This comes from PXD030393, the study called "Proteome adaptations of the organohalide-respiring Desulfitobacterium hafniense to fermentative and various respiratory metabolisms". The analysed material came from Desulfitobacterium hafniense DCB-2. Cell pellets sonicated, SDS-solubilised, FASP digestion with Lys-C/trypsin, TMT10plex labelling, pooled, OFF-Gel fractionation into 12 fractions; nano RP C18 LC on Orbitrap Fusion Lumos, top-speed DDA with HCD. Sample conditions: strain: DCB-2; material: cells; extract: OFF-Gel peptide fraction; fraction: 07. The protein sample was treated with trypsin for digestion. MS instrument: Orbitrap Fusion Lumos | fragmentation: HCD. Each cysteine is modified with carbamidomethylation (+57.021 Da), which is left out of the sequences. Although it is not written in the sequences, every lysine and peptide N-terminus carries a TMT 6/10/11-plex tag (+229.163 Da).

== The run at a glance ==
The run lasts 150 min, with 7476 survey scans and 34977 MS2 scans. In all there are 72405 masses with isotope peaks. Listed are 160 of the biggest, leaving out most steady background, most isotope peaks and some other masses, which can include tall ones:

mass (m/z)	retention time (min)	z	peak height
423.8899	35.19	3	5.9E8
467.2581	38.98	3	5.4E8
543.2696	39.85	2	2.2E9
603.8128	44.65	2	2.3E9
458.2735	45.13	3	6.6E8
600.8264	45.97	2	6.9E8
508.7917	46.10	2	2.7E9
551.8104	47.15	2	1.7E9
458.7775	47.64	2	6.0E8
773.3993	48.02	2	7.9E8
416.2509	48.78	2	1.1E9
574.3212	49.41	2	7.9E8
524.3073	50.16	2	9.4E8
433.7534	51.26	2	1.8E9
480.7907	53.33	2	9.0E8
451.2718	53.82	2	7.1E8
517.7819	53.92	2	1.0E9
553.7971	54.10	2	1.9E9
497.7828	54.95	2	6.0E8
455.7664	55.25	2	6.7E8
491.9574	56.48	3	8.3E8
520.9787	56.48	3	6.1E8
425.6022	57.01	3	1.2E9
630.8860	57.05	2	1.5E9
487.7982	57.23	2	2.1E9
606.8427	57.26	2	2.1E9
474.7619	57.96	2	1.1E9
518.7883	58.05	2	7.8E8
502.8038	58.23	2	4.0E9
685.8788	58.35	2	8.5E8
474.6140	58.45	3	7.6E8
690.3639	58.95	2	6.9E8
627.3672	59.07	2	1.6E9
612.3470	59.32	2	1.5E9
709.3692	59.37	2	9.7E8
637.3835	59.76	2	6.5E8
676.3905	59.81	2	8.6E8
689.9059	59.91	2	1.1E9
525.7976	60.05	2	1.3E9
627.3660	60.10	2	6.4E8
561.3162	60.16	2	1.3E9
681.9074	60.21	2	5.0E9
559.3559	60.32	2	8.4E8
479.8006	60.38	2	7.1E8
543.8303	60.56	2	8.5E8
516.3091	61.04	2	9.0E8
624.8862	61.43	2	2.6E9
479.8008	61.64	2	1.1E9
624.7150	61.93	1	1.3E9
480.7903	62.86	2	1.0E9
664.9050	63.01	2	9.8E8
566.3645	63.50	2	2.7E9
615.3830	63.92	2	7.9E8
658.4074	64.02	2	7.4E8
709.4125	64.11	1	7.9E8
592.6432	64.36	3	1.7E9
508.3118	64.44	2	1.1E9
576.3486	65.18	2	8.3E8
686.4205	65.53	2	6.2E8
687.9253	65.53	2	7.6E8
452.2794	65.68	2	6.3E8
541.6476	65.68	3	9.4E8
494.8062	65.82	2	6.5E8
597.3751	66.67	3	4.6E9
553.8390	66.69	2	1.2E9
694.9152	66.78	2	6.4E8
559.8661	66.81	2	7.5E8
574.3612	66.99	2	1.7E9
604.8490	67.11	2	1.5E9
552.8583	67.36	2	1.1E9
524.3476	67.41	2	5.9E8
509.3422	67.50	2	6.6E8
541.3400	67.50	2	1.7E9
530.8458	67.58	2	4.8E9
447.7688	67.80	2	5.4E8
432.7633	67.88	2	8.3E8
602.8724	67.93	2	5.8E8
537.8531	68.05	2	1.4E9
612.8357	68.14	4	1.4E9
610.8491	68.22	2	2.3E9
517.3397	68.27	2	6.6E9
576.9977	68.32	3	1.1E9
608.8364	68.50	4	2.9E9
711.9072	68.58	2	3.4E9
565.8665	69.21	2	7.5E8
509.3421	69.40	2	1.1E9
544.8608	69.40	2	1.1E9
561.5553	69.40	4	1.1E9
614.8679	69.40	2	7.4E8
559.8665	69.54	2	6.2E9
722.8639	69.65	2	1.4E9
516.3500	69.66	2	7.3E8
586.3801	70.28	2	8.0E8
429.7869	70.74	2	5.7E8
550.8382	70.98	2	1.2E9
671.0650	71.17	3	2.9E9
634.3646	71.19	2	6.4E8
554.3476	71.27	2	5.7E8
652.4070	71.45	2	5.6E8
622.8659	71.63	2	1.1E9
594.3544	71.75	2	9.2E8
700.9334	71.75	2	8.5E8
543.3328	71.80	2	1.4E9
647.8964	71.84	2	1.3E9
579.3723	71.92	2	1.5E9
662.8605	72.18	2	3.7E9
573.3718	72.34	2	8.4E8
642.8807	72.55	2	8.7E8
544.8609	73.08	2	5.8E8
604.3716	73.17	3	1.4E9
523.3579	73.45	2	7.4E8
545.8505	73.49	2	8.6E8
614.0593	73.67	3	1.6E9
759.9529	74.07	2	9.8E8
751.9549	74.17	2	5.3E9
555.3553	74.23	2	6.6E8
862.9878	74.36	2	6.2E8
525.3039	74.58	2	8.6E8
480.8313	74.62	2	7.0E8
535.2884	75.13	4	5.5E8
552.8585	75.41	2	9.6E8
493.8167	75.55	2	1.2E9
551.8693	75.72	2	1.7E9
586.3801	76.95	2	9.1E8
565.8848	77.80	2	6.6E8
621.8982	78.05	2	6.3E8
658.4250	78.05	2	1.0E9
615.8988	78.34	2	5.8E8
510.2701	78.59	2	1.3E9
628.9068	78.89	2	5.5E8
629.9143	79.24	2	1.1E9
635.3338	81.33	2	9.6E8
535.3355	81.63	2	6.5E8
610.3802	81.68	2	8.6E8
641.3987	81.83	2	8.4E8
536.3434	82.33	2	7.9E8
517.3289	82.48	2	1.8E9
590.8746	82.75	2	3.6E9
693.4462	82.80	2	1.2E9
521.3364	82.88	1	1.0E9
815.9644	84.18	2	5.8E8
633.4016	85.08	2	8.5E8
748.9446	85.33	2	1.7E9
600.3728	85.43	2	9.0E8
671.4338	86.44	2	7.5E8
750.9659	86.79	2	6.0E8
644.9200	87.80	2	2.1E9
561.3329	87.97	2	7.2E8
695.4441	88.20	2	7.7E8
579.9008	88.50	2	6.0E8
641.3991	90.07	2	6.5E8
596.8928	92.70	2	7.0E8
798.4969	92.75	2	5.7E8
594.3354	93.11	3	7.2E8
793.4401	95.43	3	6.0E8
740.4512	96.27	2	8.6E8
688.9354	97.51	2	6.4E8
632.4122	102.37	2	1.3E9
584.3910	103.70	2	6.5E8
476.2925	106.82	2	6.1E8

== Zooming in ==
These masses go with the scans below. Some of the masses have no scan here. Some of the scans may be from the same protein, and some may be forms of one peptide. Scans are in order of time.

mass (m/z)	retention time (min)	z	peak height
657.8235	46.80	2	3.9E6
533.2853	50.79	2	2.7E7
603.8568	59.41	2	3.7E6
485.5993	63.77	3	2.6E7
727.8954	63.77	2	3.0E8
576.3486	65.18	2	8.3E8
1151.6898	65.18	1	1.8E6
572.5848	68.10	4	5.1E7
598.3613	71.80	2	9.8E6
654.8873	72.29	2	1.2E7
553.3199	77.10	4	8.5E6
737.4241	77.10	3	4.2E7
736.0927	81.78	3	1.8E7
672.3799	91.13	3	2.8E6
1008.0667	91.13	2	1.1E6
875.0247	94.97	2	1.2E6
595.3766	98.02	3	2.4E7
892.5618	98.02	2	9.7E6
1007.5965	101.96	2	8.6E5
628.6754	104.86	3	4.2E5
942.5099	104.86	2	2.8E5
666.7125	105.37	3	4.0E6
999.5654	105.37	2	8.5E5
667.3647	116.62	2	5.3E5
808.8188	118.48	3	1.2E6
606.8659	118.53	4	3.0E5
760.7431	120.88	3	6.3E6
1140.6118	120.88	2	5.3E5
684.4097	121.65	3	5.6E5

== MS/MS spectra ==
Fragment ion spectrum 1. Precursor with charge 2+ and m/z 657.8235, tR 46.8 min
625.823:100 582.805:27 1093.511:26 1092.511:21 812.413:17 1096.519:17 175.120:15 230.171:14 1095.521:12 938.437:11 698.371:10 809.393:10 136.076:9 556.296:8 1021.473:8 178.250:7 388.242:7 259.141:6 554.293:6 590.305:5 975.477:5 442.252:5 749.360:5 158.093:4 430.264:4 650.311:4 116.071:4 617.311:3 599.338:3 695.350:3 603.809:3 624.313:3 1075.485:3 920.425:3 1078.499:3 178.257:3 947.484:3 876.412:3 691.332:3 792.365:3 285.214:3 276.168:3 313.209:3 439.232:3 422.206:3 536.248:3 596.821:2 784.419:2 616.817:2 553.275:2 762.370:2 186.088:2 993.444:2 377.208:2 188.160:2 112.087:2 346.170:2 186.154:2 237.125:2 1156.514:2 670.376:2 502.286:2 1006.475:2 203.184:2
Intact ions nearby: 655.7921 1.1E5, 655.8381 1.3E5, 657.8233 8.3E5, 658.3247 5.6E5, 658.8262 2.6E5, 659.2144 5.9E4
Fragment assignments:
175.120,y(1) +R
276.168,y(2) +T
439.232,y(3) +Y
553.275,y(4) +N
624.313,y(5) +A
695.350,y(6) +A
809.393,y(7) +N
938.437,y(8) +E
377.208,b(1) +M(+15.99)
691.332,b(4) +ENA
762.370,b(5) +A
876.412,b(6) +N
158.093,y(1)-17
259.141,y(2)-17
422.206,y(3)-17
536.248,y(4)-17
792.365,y(7)-17
920.425,y(8)-18
442.252,b(2)-64
556.296,b(3)-64
698.371,b(5)-64
812.413,b(6)-64
975.477,b(7)-64
1021.473,b(7)-18
625.823,precursor-64^2+
112.087,imm. R-17
136.076,imm. Y
230.171,whole tag
Peptide: M(+15.99)ENAANYTR
Probability: 0.99
Protein: Ribosomal RNA small subunit methyltransferase A (rsmA, B8FY38)

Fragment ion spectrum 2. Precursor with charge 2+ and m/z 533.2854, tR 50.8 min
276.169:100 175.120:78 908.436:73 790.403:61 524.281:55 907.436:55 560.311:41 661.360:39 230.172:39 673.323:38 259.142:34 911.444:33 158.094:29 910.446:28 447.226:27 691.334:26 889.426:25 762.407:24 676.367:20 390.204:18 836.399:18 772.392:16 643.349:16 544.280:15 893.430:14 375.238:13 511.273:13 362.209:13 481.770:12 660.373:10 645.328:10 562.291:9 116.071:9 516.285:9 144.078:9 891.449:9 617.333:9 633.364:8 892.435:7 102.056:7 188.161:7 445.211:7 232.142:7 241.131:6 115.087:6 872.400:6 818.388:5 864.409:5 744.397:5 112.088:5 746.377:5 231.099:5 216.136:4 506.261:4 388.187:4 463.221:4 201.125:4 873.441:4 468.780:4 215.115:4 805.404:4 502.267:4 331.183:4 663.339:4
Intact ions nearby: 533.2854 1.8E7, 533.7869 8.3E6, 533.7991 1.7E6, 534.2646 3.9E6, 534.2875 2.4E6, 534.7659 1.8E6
Fragment assignments:
175.120,y(1) +R
276.169,y(2) +T
506.261,y(4) +TE
676.367,y(6) +GL
390.204,b(1) +C
447.226,b(2) +G
560.311,b(3) +L
661.360,b(4) +T
790.403,b(5) +E
891.449,b(6) +T
158.094,y(1)-17
259.142,y(2)-17
388.187,y(3)-17
643.349,b(4)-18
772.392,b(5)-18
873.441,b(6)-18
362.209,a(1)
633.364,a(4)
762.407,a(5)
524.281,precursor-18^2+
231.099,TE internal
102.056,imm. E
112.088,imm. R-17
230.172,whole tag
Peptide: CGLTETR
Probability: 0.99
Protein: Demethylmenaquinone methyltransferase (menG, Q24W96)

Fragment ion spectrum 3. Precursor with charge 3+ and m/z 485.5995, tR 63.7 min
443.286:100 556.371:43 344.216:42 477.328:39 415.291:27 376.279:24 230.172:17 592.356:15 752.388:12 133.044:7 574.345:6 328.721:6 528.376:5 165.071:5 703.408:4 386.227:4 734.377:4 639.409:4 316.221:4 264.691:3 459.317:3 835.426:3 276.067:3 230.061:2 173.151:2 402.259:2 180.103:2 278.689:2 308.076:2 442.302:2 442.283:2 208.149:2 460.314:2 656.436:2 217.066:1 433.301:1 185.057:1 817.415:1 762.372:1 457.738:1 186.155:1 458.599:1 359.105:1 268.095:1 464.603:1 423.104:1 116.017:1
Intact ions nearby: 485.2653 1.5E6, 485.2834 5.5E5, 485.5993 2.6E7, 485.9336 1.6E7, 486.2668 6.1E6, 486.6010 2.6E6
Fragment assignments:
376.279,y(1) +K
477.328,y(2) +T
592.356,y(3) +D
752.388,y(4) +C
344.216,b(1) +N
443.286,b(2) +V
556.371,b(3) +I
703.408,b(4) +M(+15.99)
459.317,y(2)-18
574.345,y(3)-18
734.377,y(4)-18
835.426,y(5)-64
639.409,b(4)-64
316.221,a(1)
415.291,a(2)
528.376,a(3)
276.067,CD internal
308.076,M(+15.99)C internal
423.104,M(+15.99)CD internal
133.044,imm. C(cam)
230.172,whole tag
Peptide: NVIM(+15.99)CDTK
Probability: 0.99
Protein: Malate dehydrogenase (Oxaloacetate-decarboxylating) (NADP(+)) (Dhaf_3085, B8G047)

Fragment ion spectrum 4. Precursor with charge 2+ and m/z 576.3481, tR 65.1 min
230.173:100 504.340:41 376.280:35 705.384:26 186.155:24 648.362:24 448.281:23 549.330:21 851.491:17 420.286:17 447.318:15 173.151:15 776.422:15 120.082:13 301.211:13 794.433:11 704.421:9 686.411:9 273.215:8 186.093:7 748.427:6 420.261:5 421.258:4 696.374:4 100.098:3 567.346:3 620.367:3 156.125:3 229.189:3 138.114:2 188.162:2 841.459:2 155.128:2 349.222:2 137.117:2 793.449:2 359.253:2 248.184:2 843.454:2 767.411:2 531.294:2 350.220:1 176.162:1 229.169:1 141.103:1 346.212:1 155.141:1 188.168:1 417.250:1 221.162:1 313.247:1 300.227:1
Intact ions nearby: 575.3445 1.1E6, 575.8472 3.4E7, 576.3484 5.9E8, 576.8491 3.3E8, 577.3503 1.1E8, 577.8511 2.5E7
Fragment assignments:
376.280,y(1) +K
447.318,y(2) +A
504.340,y(3) +G
704.421,y(5) +EA
851.491,y(6) +F
301.211,b(1) +A
448.281,b(2) +F
648.362,b(4) +EA
705.384,b(5) +G
776.422,b(6) +A
359.253,y(1)-17
686.411,y(5)-18
273.215,a(1)
420.286,a(2)
549.330,a(3)
620.367,a(4)
748.427,a(6)
567.346,precursor-18^2+
120.082,imm. F
230.173,whole tag
Peptide: AFEAGAK
Probability: 0.95
Protein: Malate dehydrogenase (Oxaloacetate-decarboxylating) (NADP(+)) (Dhaf_3085, B8G047)

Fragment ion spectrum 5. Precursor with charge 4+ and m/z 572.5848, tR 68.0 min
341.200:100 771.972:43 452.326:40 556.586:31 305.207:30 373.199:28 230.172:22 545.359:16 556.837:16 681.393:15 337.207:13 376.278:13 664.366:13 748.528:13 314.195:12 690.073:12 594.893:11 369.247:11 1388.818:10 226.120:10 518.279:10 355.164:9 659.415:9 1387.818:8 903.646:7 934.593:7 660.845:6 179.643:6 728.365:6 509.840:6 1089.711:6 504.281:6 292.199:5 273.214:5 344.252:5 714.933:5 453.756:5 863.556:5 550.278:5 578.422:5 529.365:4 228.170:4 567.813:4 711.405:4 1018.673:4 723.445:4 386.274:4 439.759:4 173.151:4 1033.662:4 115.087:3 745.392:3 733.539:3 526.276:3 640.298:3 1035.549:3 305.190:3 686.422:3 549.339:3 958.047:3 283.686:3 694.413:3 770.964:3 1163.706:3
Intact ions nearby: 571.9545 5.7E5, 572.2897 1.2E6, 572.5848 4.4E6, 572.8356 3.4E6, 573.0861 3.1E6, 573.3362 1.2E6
Fragment assignments:
376.278,y(1) +K
733.539,y(2) +K
903.646,y(4) +GL
452.326,y(4)^2+
1018.673,y(5) +D
509.840,y(5)^2+
1089.711,y(6) +A
545.359,y(6)^2+
594.893,y(7)^2+ +V
659.415,y(8)^2+ +E
723.445,y(9)^2+ +Q
771.972,y(10)^2+ +P
386.274,b(1) +R
745.392,b(4) +PM(+15.99)D
373.199,b(4)^2+
550.278,b(7)^2+ +PQE
714.933,y(9)-17^2+
681.393,b(4)-64
728.365,b(4)-17
1035.549,b(7)-64
556.586,precursor-64^4+
355.164,PQE internal
640.298,PQEVAD internal
230.172,whole tag
556.837,precursor-64^4+ isotope
Peptide: RPM(+15.99)DPQEVADGLKK
Probability: 0.99
Protein: Malate dehydrogenase (Oxaloacetate-decarboxylating) (NADP(+)) (Dhaf_3085, B8G047)

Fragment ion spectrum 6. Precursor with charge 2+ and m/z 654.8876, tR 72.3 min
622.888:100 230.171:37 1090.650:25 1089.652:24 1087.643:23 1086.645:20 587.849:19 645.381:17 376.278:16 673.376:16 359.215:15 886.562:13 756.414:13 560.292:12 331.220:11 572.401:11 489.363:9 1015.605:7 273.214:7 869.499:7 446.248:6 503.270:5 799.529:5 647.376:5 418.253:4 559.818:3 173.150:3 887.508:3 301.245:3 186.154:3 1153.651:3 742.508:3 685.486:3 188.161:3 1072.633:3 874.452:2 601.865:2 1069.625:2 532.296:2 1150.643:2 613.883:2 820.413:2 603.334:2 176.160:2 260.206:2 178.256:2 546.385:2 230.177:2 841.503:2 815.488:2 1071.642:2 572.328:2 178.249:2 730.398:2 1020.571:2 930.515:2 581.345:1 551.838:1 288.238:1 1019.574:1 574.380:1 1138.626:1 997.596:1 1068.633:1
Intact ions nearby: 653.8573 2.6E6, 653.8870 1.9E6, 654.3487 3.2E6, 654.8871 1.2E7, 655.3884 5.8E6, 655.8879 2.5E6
Fragment assignments:
376.278,y(1) +K
489.363,y(2) +L
359.215,b(1) +E
446.248,b(2) +S
503.270,b(3) +G
560.292,b(4) +G
673.376,b(5) +L
820.413,b(6) +M(+15.99)
572.401,y(3)-64
685.486,y(4)-64
742.508,y(5)-64
799.529,y(6)-64
886.562,y(7)-64
756.414,b(6)-64
869.499,b(7)-64
331.220,a(1)
418.253,a(2)
532.296,a(4)
645.381,a(5)
622.888,precursor-64^2+
230.171,whole tag
Peptide: ESGGLM(+15.99)LK
Probability: 0.99
Protein: CRISPR-associated endonuclease Cas1 (cas1, Q24TT9)

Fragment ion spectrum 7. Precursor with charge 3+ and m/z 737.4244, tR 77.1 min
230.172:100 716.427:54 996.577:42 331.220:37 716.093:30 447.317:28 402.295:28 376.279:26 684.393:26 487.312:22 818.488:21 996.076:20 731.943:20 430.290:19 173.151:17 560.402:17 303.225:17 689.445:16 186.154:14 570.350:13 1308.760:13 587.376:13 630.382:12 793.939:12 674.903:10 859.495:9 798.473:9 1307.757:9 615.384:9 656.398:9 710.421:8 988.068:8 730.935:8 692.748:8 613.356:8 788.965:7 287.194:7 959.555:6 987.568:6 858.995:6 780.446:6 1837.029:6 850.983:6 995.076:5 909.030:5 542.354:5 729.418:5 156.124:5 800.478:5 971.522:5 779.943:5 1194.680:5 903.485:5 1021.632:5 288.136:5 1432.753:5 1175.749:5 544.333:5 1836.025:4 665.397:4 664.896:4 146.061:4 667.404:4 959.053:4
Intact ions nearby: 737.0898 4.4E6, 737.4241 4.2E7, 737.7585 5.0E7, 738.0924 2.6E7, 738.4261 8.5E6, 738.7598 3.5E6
Fragment assignments:
376.279,y(1) +K
447.317,y(2) +A
560.402,y(3) +I
689.445,y(4) +E
818.488,y(5) +E
1175.749,y(6) +K
731.943,y(8)^2+ +PW(+3.99)
788.965,y(9)^2+ +N
331.220,b(1) +T
430.290,b(2) +V
487.312,b(3) +G
800.478,y(5)-18
674.903,y(7)-17^2+
780.446,y(9)-17^2+
570.350,b(4)-64
684.393,b(5)-64
971.522,b(7)-64
303.225,a(1)
402.295,a(2)
716.093,precursor-64^3+
903.485,PW(+3.99)KEE internal
230.172,whole tag
716.427,precursor-64^3+ isotope
Peptide: TVGM(+15.99)NPW(+3.99)KEEIAK
Probability: 0.90
Protein: Malate dehydrogenase (Oxaloacetate-decarboxylating) (NADP(+)) (Dhaf_3085, B8G047)

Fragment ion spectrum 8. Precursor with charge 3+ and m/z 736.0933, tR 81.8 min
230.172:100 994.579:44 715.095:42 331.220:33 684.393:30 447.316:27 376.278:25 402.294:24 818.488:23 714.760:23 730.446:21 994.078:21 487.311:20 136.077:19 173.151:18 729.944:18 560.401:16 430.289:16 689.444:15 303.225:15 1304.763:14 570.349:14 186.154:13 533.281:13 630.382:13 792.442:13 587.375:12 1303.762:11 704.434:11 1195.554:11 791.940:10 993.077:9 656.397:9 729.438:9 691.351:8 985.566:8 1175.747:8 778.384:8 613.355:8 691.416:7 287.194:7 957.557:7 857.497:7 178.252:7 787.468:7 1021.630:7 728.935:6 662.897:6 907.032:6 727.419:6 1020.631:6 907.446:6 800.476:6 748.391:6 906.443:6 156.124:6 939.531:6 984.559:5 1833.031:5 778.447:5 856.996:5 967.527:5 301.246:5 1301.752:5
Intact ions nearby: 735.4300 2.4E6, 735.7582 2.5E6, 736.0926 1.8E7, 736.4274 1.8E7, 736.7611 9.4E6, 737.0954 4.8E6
Compared with scan 7, this peptide measures about 3.99 Da lighter. Shared peaks include scan 7's b(2), b(3), y(1), y(2), y(3), y(4), y(5) and y(6). Shifted by that mass, divided by the ion's charge: that scan's y(8)^2+ to 729.944.
Fragment assignments:
376.278,y(1) +K
447.316,y(2) +A
560.401,y(3) +I
689.444,y(4) +E
818.488,y(5) +E
1175.747,y(6) +K
729.944,y(8)^2+ +PW
331.220,b(1) +T
430.289,b(2) +V
487.311,b(3) +G
748.391,b(5) +M(+15.99)N
800.476,y(5)-18
778.447,y(9)-17^2+
570.349,b(4)-64
684.393,b(5)-64
967.527,b(7)-64
303.225,a(1)
402.294,a(2)
714.760,precursor-64^3+
729.438,KEEI internal
230.172,whole tag
715.095,precursor-64^3+ isotope
730.446,y(8)^2+ isotope
Peptide: TVGM(+15.99)NPWKEEIAK
Probability: 0.99
Protein: Malate dehydrogenase (Oxaloacetate-decarboxylating) (NADP(+)) (Dhaf_3085, B8G047)

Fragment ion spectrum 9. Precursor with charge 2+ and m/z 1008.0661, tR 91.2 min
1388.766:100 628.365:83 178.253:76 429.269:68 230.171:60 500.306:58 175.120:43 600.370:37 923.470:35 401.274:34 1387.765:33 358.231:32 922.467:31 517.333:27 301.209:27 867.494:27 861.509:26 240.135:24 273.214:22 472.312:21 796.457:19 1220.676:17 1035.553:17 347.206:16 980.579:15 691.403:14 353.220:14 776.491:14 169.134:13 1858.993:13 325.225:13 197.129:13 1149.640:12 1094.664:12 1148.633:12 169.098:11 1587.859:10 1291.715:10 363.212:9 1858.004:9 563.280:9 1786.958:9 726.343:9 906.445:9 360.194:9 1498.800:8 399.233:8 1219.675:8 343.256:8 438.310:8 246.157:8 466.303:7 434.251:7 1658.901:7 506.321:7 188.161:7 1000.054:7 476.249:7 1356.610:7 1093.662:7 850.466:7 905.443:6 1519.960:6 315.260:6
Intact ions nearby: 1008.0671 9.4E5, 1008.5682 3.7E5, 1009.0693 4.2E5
Fragment assignments:
175.120,y(1) +R
246.157,y(2) +A
347.206,y(3) +T
476.249,y(4) +E
563.280,y(5) +S
726.343,y(6) +Y
922.467,y(8) +PV
1035.553,y(9) +L
1148.633,y(10) +I
1219.675,y(11) +A
1387.765,y(13) +PA
301.209,b(1) +A
358.231,b(2) +G
429.269,b(3) +A
500.306,b(4) +A
628.365,b(5) +Q
796.457,b(7) +PA
867.494,b(8) +A
980.579,b(9) +I
1093.662,b(10) +L
905.443,y(8)-17
1498.800,y(14)-17
850.466,b(8)-17
273.214,a(1)
401.274,a(3)
472.312,a(4)
600.370,a(5)
169.098,PA internal
169.134,PV-28 internal
197.129,PV internal
240.135,PAA internal
353.220,PAAI internal
360.194,PVY internal
466.303,PAAIL internal
230.171,whole tag
923.470,y(8) isotope
1149.640,y(10) isotope
Peptide: AGAAQPAAILPVYSETAR
Probability: 0.99
Protein: ATP-dependent DNA helicase RecG (Dhaf_3834, B8FS62)

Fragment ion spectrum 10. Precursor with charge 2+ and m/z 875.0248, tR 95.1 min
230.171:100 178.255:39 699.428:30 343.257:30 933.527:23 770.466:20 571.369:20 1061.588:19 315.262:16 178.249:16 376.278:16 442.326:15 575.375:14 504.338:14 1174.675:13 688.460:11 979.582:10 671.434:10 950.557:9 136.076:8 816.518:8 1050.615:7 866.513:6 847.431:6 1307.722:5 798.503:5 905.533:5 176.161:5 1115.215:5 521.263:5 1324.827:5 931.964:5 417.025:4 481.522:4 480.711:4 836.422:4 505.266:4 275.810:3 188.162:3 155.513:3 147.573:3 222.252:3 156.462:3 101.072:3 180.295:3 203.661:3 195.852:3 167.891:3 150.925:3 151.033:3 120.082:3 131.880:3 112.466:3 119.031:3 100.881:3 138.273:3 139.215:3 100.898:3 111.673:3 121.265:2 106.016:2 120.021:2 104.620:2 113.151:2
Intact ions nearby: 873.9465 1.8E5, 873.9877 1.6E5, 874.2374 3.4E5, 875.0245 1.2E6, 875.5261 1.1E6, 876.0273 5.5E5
Fragment assignments:
376.278,y(1) +K
504.338,y(2) +Q
575.375,y(3) +A
688.460,y(4) +L
816.518,y(5) +Q
979.582,y(6) +Y
1050.615,y(7) +A
1307.722,y(9) +EQ
343.257,b(1) +L
442.326,b(2) +V
571.369,b(3) +E
699.428,b(4) +Q
770.466,b(5) +A
933.527,b(6) +Y
1061.588,b(7) +Q
1174.675,b(8) +L
671.434,y(4)-17
315.262,a(1)
905.533,a(6)
866.513,precursor-17^2+
101.072,imm. Q
136.076,imm. Y
230.171,whole tag
Peptide: LVEQAYQLAQK
Probability: 0.99
Protein: ATP-dependent DNA helicase RecG (Dhaf_3834, B8FS62)

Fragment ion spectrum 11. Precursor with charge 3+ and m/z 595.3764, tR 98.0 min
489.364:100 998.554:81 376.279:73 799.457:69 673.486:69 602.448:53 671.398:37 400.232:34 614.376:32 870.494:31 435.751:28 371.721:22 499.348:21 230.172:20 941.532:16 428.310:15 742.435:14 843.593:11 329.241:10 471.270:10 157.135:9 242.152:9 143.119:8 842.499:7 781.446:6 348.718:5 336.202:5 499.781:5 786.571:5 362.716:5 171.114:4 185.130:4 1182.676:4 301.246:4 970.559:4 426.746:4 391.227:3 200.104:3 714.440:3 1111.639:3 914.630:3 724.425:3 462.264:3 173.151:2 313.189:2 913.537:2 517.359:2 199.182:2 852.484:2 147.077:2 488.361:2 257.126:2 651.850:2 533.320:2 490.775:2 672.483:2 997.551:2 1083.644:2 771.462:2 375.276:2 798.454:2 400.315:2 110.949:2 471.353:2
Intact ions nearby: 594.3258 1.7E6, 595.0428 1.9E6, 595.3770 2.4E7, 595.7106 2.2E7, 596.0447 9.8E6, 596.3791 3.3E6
Fragment assignments:
376.279,y(1) +K
489.364,y(2) +I
602.448,y(3) +I
673.486,y(4) +A
786.571,y(5) +I
843.593,y(6) +G
914.630,y(7) +A
329.241,b(1) +V
428.310,b(2) +V
499.348,b(3) +A
614.376,b(4) +N(+0.98)
671.398,b(5) +G
742.435,b(6) +A
799.457,b(7) +G
870.494,b(8) +A
941.532,b(9) +A
998.554,b(10) +G
1111.639,b(11) +I
1182.676,b(12) +A
724.425,b(6)-18
781.446,b(7)-18
852.484,b(8)-18
301.246,a(1)
400.315,a(2)
471.353,a(3)
714.440,a(6)
771.462,a(7)
842.499,a(8)
913.537,a(9)
970.559,a(10)
1083.644,a(11)
143.119,VA-28 internal
157.135,IA-28 internal
171.114,VA internal
185.130,IA internal
200.104,AGA internal
242.152,AGI internal
257.126,GAGA internal
313.189,AAGI internal
230.172,whole tag
Peptide: VVAN(+0.98)GAGAAGIAIIK
Probability: 0.99
Protein: Malate dehydrogenase (Oxaloacetate-decarboxylating) (NADP(+)) (Dhaf_3085, B8G047)

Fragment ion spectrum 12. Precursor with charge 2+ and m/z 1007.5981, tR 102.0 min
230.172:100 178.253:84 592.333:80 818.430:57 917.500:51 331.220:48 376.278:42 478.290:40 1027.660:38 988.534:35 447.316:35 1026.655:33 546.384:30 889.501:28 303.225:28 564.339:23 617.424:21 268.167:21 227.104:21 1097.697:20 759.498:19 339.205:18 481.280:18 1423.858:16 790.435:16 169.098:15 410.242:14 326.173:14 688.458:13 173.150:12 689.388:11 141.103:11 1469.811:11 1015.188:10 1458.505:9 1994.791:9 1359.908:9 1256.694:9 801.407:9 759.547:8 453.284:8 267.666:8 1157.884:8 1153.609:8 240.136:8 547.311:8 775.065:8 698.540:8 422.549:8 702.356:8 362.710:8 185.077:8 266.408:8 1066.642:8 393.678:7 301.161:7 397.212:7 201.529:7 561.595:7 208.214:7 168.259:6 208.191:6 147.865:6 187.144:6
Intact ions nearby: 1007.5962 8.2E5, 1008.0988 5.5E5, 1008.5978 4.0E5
Fragment assignments:
376.278,y(1) +K
447.316,y(2) +A
546.384,y(3) +V
617.424,y(4) +A
688.458,y(5) +A
759.498,y(6) +A
1026.655,y(9) +PAV
1097.697,y(10) +A
331.220,b(1) +T
478.290,b(2) +F
592.333,b(3) +N
689.388,b(4) +P
818.430,b(5) +E
917.500,b(6) +V
988.534,b(7) +A
801.407,b(5)-17
303.225,a(1)
564.339,a(3)
790.435,a(5)
889.501,a(6)
141.103,AP-28 internal
169.098,AP internal
227.104,PE internal
240.136,APA internal
268.167,VAP internal
326.173,PEV internal
339.205,VAPA internal
397.212,PEVA internal
410.242,PAVAA internal
481.280,PAVAAA internal
230.172,whole tag
1027.660,y(9) isotope
Peptide: TFNPEVAPAVAAAVAK
Probability: 0.99
Protein: Malate dehydrogenase (Oxaloacetate-decarboxylating) (NADP(+)) (Dhaf_3085, B8G047)

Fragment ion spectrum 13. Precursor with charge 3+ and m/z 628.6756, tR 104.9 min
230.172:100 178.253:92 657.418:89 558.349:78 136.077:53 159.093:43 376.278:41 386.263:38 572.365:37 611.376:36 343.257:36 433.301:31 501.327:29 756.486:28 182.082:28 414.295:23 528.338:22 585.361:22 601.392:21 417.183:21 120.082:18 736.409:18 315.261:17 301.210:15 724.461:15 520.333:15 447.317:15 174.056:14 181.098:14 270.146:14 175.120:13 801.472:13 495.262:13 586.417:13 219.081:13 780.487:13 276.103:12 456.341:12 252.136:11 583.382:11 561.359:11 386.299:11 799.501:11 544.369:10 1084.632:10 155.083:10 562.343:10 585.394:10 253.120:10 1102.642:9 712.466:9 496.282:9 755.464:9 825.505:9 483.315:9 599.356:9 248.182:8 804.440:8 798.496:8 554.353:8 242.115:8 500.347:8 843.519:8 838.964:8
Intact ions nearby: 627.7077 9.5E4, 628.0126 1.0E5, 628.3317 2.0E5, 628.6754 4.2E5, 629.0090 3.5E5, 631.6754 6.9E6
Fragment assignments:
182.082,y(1) +Y
253.120,y(2) +A
301.210,b(1) +A
414.295,b(2) +L
501.327,b(3) +S
558.349,b(4) +G
657.418,b(5) +V
756.486,b(6) +V
843.519,b(7) +S
1102.642,b(10) +SAT
483.315,b(3)-18
825.505,b(7)-18
1084.632,b(10)-18
386.299,a(2)
252.136,PTA-18 internal
270.146,PTA internal
417.183,PTAM(+15.99) internal
136.077,imm. Y
230.172,whole tag
Peptide: ALSGVVSSATLPTAM(+15.99)AY
Probability: 0.90
Not ruled out: ALSGVVSSATLP(+15.99)TAMAY [0.10]
Protein: Major facilitator superfamily MFS_1 (Dhaf_3226, B8G1J2)

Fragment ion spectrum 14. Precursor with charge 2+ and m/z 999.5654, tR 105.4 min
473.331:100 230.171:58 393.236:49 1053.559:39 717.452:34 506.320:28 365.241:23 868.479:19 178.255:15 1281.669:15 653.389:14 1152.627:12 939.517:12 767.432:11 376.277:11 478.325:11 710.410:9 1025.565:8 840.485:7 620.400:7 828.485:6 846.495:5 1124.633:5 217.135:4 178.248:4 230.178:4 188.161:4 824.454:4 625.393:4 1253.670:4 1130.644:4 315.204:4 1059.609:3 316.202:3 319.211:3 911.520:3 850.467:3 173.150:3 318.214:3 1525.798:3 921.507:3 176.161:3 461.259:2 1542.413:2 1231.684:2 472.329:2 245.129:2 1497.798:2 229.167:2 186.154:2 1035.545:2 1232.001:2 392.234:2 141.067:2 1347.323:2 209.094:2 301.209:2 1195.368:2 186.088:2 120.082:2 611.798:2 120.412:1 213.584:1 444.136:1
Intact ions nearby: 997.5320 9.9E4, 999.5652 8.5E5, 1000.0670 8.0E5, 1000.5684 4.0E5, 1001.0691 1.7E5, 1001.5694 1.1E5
Fragment assignments:
376.277,y(1) +K
473.331,y(2) +P
620.400,y(3) +F
717.452,y(4) +P
846.495,y(5) +E
1059.609,y(7) +NV
1130.644,y(8) +A
1231.684,y(9) +T
393.236,b(1) +Y
506.320,b(2) +I
653.389,b(3) +F
710.410,b(4) +G
767.432,b(5) +G
868.479,b(6) +T
939.517,b(7) +A
1053.559,b(8) +N
1152.627,b(9) +V
1281.669,b(10) +E
1525.798,b(12) +PF
828.485,y(5)-18
850.467,b(6)-18
921.507,b(7)-18
1035.545,b(8)-18
365.241,a(1)
478.325,a(2)
625.393,a(3)
840.485,a(6)
911.520,a(7)
1025.565,a(8)
1124.633,a(9)
1253.670,a(10)
1497.798,a(12)
186.088,AN internal
217.135,PF-28 internal
245.129,PF internal
120.082,imm. F
230.171,whole tag
Peptide: YIFGGTANVEPFPK
Probability: 0.99
Protein: Flagellar hook-associated protein 3 (Dhaf_4194, B8FTV9)

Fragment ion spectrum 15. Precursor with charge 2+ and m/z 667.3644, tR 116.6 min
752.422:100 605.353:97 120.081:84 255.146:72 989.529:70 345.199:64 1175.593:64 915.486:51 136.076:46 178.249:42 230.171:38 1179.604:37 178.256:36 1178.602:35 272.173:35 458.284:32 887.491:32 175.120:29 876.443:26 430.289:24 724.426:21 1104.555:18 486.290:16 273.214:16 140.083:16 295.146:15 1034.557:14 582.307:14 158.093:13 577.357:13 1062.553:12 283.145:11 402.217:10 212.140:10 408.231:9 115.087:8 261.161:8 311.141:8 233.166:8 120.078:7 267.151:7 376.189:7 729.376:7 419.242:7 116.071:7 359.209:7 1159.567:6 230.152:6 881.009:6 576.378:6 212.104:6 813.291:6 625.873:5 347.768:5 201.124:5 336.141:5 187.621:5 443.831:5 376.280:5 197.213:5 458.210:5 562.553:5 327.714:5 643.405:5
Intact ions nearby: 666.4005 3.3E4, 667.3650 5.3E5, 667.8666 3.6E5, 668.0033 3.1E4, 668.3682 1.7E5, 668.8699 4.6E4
Fragment assignments:
175.120,y(1) +R
272.173,y(2) +P
419.242,y(3) +F
582.307,y(4) +Y
729.376,y(5) +F
876.443,y(6) +F
989.529,y(7) +L
345.199,b(1) +D
458.284,b(2) +L
605.353,b(3) +F
752.422,b(4) +F
915.486,b(5) +Y
1062.553,b(6) +F
158.093,y(1)-17
255.146,y(2)-17
402.217,y(3)-17
283.145,y(4)-17^2+
430.289,a(2)
577.357,a(3)
724.426,a(4)
887.491,a(5)
1034.557,a(6)
233.166,LF-28 internal
261.161,LF internal
267.151,FF-28 internal
295.146,FF internal
311.141,FY internal
408.231,LFF internal
458.210,FFY internal
120.081,imm. F
136.076,imm. Y
230.171,whole tag
Peptide: DLFFYFPR
Probability: 0.99
Protein: ATP-dependent DNA helicase RecG (Dhaf_3834, B8FS62)

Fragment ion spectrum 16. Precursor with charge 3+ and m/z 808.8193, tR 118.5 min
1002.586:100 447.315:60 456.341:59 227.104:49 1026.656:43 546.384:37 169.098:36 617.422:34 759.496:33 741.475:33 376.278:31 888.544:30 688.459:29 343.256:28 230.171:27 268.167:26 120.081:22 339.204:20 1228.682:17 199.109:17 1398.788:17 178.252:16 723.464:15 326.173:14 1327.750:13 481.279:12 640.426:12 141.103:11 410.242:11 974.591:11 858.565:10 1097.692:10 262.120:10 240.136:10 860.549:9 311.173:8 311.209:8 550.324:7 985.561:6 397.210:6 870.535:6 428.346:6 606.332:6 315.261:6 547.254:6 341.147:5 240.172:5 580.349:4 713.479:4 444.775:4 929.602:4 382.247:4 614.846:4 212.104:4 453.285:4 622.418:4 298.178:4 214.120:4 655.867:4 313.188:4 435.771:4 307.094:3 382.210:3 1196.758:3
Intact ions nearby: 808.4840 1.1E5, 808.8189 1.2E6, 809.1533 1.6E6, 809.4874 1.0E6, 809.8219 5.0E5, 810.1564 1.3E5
Compared with scan 12, this peptide measures about 410.25 Da heavier. Shared peaks include scan 12's y(1), y(2), y(3), y(4), y(5), y(6), y(9) and y(10). Shifted by that mass: scan 12's b(1) to 741.475 (b(5) here), b(2) to 888.544 (b(6) here), b(3) to 1002.586 (b(7) here), b(5) to 1228.682 (b(9) here), b(6) to 1327.750 (b(10) here).
Fragment assignments:
376.278,y(1) +K
447.315,y(2) +A
546.384,y(3) +V
617.422,y(4) +A
688.459,y(5) +A
759.496,y(6) +A
858.565,y(7) +V
929.602,y(8) +A
1026.656,y(9) +P
1097.692,y(10) +A
1196.758,y(11) +V
343.256,b(1) +I
456.341,b(2) +I
640.426,b(4) +PS
741.475,b(5) +T
888.544,b(6) +F
1002.586,b(7) +N
1228.682,b(9) +PE
1327.750,b(10) +V
1398.788,b(11) +A
622.418,b(4)-18
723.464,b(5)-18
870.535,b(6)-18
985.561,b(7)-17
315.261,a(1)
428.346,a(2)
713.479,a(5)
860.549,a(6)
974.591,a(7)
141.103,AP-28 internal
169.098,AP internal
199.109,PE-28 internal
212.104,NP internal
214.120,AAA internal
227.104,PE internal
240.136,APA internal
262.120,FN internal
268.167,VAP internal
298.178,IPS internal
313.188,AVAA internal
326.173,PEV internal
339.204,VAPA internal
341.147,NPE internal
397.210,PEVA internal
410.242,PAVAA internal
481.279,PAVAAA internal
547.254,PSTFN internal
120.081,imm. F
230.171,whole tag
Peptide: IIPSTFNPEVAPAVAAAVAK
Probability: 0.99
Protein: Malate dehydrogenase (Oxaloacetate-decarboxylating) (NADP(+)) (Dhaf_3085, B8G047)

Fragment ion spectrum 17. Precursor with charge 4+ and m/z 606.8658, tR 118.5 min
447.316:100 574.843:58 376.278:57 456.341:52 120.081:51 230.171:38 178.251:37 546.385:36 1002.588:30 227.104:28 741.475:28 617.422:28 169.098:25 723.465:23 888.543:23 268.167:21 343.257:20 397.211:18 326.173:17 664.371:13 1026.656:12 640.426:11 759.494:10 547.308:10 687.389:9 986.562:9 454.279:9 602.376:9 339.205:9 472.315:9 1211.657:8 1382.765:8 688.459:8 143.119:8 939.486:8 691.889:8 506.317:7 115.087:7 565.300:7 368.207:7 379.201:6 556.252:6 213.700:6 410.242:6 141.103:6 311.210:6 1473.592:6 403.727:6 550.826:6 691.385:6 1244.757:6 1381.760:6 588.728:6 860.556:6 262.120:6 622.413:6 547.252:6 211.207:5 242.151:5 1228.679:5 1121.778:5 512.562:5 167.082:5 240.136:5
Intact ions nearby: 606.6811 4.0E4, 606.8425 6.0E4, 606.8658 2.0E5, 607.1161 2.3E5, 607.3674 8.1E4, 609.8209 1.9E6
The same neutral mass as scan 16, at another charge and at about the same time. The peaks in common include scan 16's b(9), y(1), y(2), y(3), y(4), y(5), y(6) and y(9).
Fragment assignments:
376.278,y(1) +K
447.316,y(2) +A
546.385,y(3) +V
617.422,y(4) +A
688.459,y(5) +A
759.494,y(6) +A
1026.656,y(9) +PAV
343.257,b(1) +I
456.341,b(2) +I
640.426,b(4) +PS
741.475,b(5) +T
888.543,b(6) +F
1002.588,b(7) +N
1228.679,b(9) +PE
622.413,b(4)-18
723.465,b(5)-18
1211.657,b(9)-17
1381.760,b(11)-17
141.103,AP-28 internal
169.098,AP internal
227.104,PE internal
240.136,APA internal
242.151,AVA internal
262.120,FN internal
268.167,VAP internal
326.173,PEV internal
339.205,VAPA internal
397.211,PEVA internal
410.242,PAVAA internal
547.252,PSTFN internal
565.300,PEVAPA internal
120.081,imm. F
230.171,whole tag
1382.765,b(11)-17 isotope
Peptide: IIPSTFNPEVAPAVAAAVAK
Probability: 0.99
Protein: Malate dehydrogenase (Oxaloacetate-decarboxylating) (NADP(+)) (Dhaf_3085, B8G047)

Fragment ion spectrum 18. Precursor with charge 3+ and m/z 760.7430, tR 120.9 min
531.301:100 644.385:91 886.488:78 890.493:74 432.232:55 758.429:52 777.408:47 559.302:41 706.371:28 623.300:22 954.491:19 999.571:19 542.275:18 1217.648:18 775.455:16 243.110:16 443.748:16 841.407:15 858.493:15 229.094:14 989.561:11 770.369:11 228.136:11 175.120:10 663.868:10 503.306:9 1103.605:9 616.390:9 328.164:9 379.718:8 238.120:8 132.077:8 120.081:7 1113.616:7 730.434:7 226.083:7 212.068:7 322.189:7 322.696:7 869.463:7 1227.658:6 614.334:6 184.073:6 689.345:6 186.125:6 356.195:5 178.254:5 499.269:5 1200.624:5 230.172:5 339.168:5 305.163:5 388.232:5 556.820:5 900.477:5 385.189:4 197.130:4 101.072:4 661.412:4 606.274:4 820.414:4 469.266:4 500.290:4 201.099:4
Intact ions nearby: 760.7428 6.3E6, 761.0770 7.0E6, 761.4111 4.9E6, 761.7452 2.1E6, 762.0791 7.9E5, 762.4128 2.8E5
Fragment assignments:
175.120,y(1) +R
322.189,y(2) +F
623.300,y(5) +PGM(+15.99)
770.369,y(6) +F
841.407,y(7) +A
954.491,y(8) +L
432.232,b(2) +SD
531.301,b(3) +V
644.385,b(4) +I
758.429,b(5) +N
886.488,b(6) +Q
999.571,b(7) +I
1113.616,b(8) +N
1227.658,b(9) +N
305.163,y(2)-17
559.302,y(5)-64
606.274,y(5)-17
706.371,y(6)-64
777.408,y(7)-64
890.493,y(8)-64
989.561,y(9)-64
1103.605,y(10)-64
1217.648,y(11)-64
869.463,b(6)-17
503.306,a(3)
616.390,a(4)
730.434,a(5)
858.493,a(6)
201.099,NN-28 internal
228.136,IN internal
229.094,NN internal
243.110,NQ internal
328.164,NNV internal
356.195,INQ internal
101.072,imm. Q
120.081,imm. F
230.172,whole tag
Peptide: SDVINQINNVLAFPGM(+15.99)FR
Probability: 0.99
Protein: Malate dehydrogenase (Oxaloacetate-decarboxylating) (NADP(+)) (Dhaf_3085, B8G047)

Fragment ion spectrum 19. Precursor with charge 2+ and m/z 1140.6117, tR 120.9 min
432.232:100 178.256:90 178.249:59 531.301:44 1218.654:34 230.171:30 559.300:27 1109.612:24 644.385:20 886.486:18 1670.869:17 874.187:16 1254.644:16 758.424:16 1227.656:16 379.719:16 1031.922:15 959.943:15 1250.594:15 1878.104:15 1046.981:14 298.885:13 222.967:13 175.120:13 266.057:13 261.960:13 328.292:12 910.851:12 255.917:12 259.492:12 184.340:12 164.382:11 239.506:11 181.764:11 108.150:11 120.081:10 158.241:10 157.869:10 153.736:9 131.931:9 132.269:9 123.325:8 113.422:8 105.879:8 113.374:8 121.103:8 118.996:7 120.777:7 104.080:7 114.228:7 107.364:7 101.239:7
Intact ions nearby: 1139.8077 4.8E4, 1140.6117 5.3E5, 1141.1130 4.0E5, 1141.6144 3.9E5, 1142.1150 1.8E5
Same neutral mass as scan 18, at another charge and at about the same time. The peaks in common include that scan's b(2), b(3), b(4), b(5), b(6), b(9) and y(1).
Fragment assignments:
175.120,y(1) +R
432.232,b(2) +SD
531.301,b(3) +V
644.385,b(4) +I
758.424,b(5) +N
886.486,b(6) +Q
1227.656,b(9) +INN
559.300,y(5)-64
120.081,imm. F
230.171,whole tag
Peptide: SDVINQINNVLAFPGM(+15.99)FR
Probability: 0.90
Protein: Malate dehydrogenase (Oxaloacetate-decarboxylating) (NADP(+)) (Dhaf_3085, B8G047)

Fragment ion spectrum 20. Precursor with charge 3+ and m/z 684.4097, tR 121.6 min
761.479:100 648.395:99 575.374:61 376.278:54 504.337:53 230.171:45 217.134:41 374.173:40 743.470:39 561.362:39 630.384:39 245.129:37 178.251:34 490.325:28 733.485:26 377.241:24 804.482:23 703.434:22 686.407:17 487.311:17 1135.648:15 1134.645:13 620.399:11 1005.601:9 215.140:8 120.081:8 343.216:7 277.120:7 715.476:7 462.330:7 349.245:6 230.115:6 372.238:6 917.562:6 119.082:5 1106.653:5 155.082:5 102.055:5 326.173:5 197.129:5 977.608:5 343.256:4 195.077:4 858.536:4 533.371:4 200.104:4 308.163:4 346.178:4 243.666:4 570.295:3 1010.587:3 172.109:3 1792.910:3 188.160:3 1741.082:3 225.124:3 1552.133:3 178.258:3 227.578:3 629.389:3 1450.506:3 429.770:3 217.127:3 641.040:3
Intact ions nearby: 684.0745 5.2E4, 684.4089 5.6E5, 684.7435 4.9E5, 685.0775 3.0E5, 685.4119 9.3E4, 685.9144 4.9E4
Fragment assignments:
376.278,y(1) +K
504.337,y(2) +Q
575.374,y(3) +A
703.434,y(4) +Q
804.482,y(5) +T
917.562,y(6) +L
377.241,b(1) +F
490.325,b(2) +L
561.362,b(3) +A
648.395,b(4) +S
761.479,b(5) +L
858.536,b(6) +P
1005.601,b(7) +F
1134.645,b(8) +E
487.311,y(2)-17
686.407,y(4)-17
630.384,b(4)-18
743.470,b(5)-18
349.245,a(1)
462.330,a(2)
533.371,a(3)
620.399,a(4)
733.485,a(5)
977.608,a(7)
1106.653,a(8)
172.109,QA-28 internal
197.129,LT-18 internal
200.104,QA internal
215.140,LT internal
217.134,PF-28 internal
230.115,TQ internal
245.129,PF internal
277.120,FE internal
374.173,PFE internal
102.055,imm. E
120.081,imm. F
230.171,whole tag
1135.648,b(8) isotope
Peptide: FLASLPFELTQAQK
Probability: 0.99
Protein: ATP-dependent DNA helicase RecG (Dhaf_3834, B8FS62)

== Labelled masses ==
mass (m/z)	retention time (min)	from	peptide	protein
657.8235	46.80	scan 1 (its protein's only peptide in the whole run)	M(+15.99)ENAANYTR	rsmA (rests on one peptide)
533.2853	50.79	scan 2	CGLTETR	menG
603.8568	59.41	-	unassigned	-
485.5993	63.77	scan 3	NVIM(+15.99)CDTK	Malate dehydrogenase (Oxaloacetate-decarboxylating) (NADP(+)) (B8G047)
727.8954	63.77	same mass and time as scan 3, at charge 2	NVIM(+15.99)CDTK	Malate dehydrogenase (Oxaloacetate-decarboxylating) (NADP(+)) (B8G047)
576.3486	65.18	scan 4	AFEAGAK	Malate dehydrogenase (Oxaloacetate-decarboxylating) (NADP(+)) (B8G047)
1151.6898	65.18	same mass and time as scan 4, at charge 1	AFEAGAK	Malate dehydrogenase (Oxaloacetate-decarboxylating) (NADP(+)) (B8G047)
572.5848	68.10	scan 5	RPM(+15.99)DPQEVADGLKK	Malate dehydrogenase (Oxaloacetate-decarboxylating) (NADP(+)) (B8G047)
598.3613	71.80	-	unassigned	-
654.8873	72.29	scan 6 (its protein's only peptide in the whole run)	ESGGLM(+15.99)LK	cas1 (rests on one peptide)
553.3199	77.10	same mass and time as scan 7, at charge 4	TVGM(+15.99)NPW(+3.99)KEEIAK	Malate dehydrogenase (Oxaloacetate-decarboxylating) (NADP(+)) (B8G047)
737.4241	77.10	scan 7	TVGM(+15.99)NPW(+3.99)KEEIAK	Malate dehydrogenase (Oxaloacetate-decarboxylating) (NADP(+)) (B8G047)
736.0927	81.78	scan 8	TVGM(+15.99)NPWKEEIAK	Malate dehydrogenase (Oxaloacetate-decarboxylating) (NADP(+)) (B8G047)
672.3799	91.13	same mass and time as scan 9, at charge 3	AGAAQPAAILPVYSETAR	ATP-dependent DNA helicase RecG (B8FS62)
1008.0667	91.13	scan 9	AGAAQPAAILPVYSETAR	ATP-dependent DNA helicase RecG (B8FS62)
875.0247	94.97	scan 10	LVEQAYQLAQK	ATP-dependent DNA helicase RecG (B8FS62)
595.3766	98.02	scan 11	VVAN(+0.98)GAGAAGIAIIK	Malate dehydrogenase (Oxaloacetate-decarboxylating) (NADP(+)) (B8G047)
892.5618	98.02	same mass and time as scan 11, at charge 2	VVAN(+0.98)GAGAAGIAIIK	Malate dehydrogenase (Oxaloacetate-decarboxylating) (NADP(+)) (B8G047)
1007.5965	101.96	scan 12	TFNPEVAPAVAAAVAK	Malate dehydrogenase (Oxaloacetate-decarboxylating) (NADP(+)) (B8G047)
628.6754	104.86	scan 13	ALSGVVSSATLPTAM(+15.99)AY (site uncertain)	Major facilitator superfamily MFS_1 (B8G1J2)
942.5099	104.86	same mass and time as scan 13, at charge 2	ALSGVVSSATLPTAM(+15.99)AY (site uncertain)	Major facilitator superfamily MFS_1 (B8G1J2)
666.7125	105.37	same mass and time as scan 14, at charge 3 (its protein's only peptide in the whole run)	YIFGGTANVEPFPK	Flagellar hook-associated protein 3 (B8FTV9) (rests on one peptide)
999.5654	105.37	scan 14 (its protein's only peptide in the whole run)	YIFGGTANVEPFPK	Flagellar hook-associated protein 3 (B8FTV9) (rests on one peptide)
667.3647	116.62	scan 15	DLFFYFPR	ATP-dependent DNA helicase RecG (B8FS62)
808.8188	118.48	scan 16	IIPSTFNPEVAPAVAAAVAK	Malate dehydrogenase (Oxaloacetate-decarboxylating) (NADP(+)) (B8G047)
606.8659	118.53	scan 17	IIPSTFNPEVAPAVAAAVAK	Malate dehydrogenase (Oxaloacetate-decarboxylating) (NADP(+)) (B8G047)
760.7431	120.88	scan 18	SDVINQINNVLAFPGM(+15.99)FR	Malate dehydrogenase (Oxaloacetate-decarboxylating) (NADP(+)) (B8G047)
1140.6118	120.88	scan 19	SDVINQINNVLAFPGM(+15.99)FR	Malate dehydrogenase (Oxaloacetate-decarboxylating) (NADP(+)) (B8G047)
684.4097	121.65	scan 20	FLASLPFELTQAQK	ATP-dependent DNA helicase RecG (B8FS62)

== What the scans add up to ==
- Scans 3, 4, 5, 7, 8, 11, 12, 16, 17, 18 and 19: 8 peptides of Malate dehydrogenase (Oxaloacetate-decarboxylating) (NADP(+)) (Dhaf_3085, B8G047). These scans cover residues 193-207, 216-223, 231-243, 303-309, 316-333, 369-388 and 398-411 of its 418 residues.
- Scans 9, 10, 15 and 20: 4 peptides of ATP-dependent DNA helicase RecG (Dhaf_3834, B8FS62). These scans cover residues 169-176, 268-285, 381-394 and 768-778 of its 805 residues.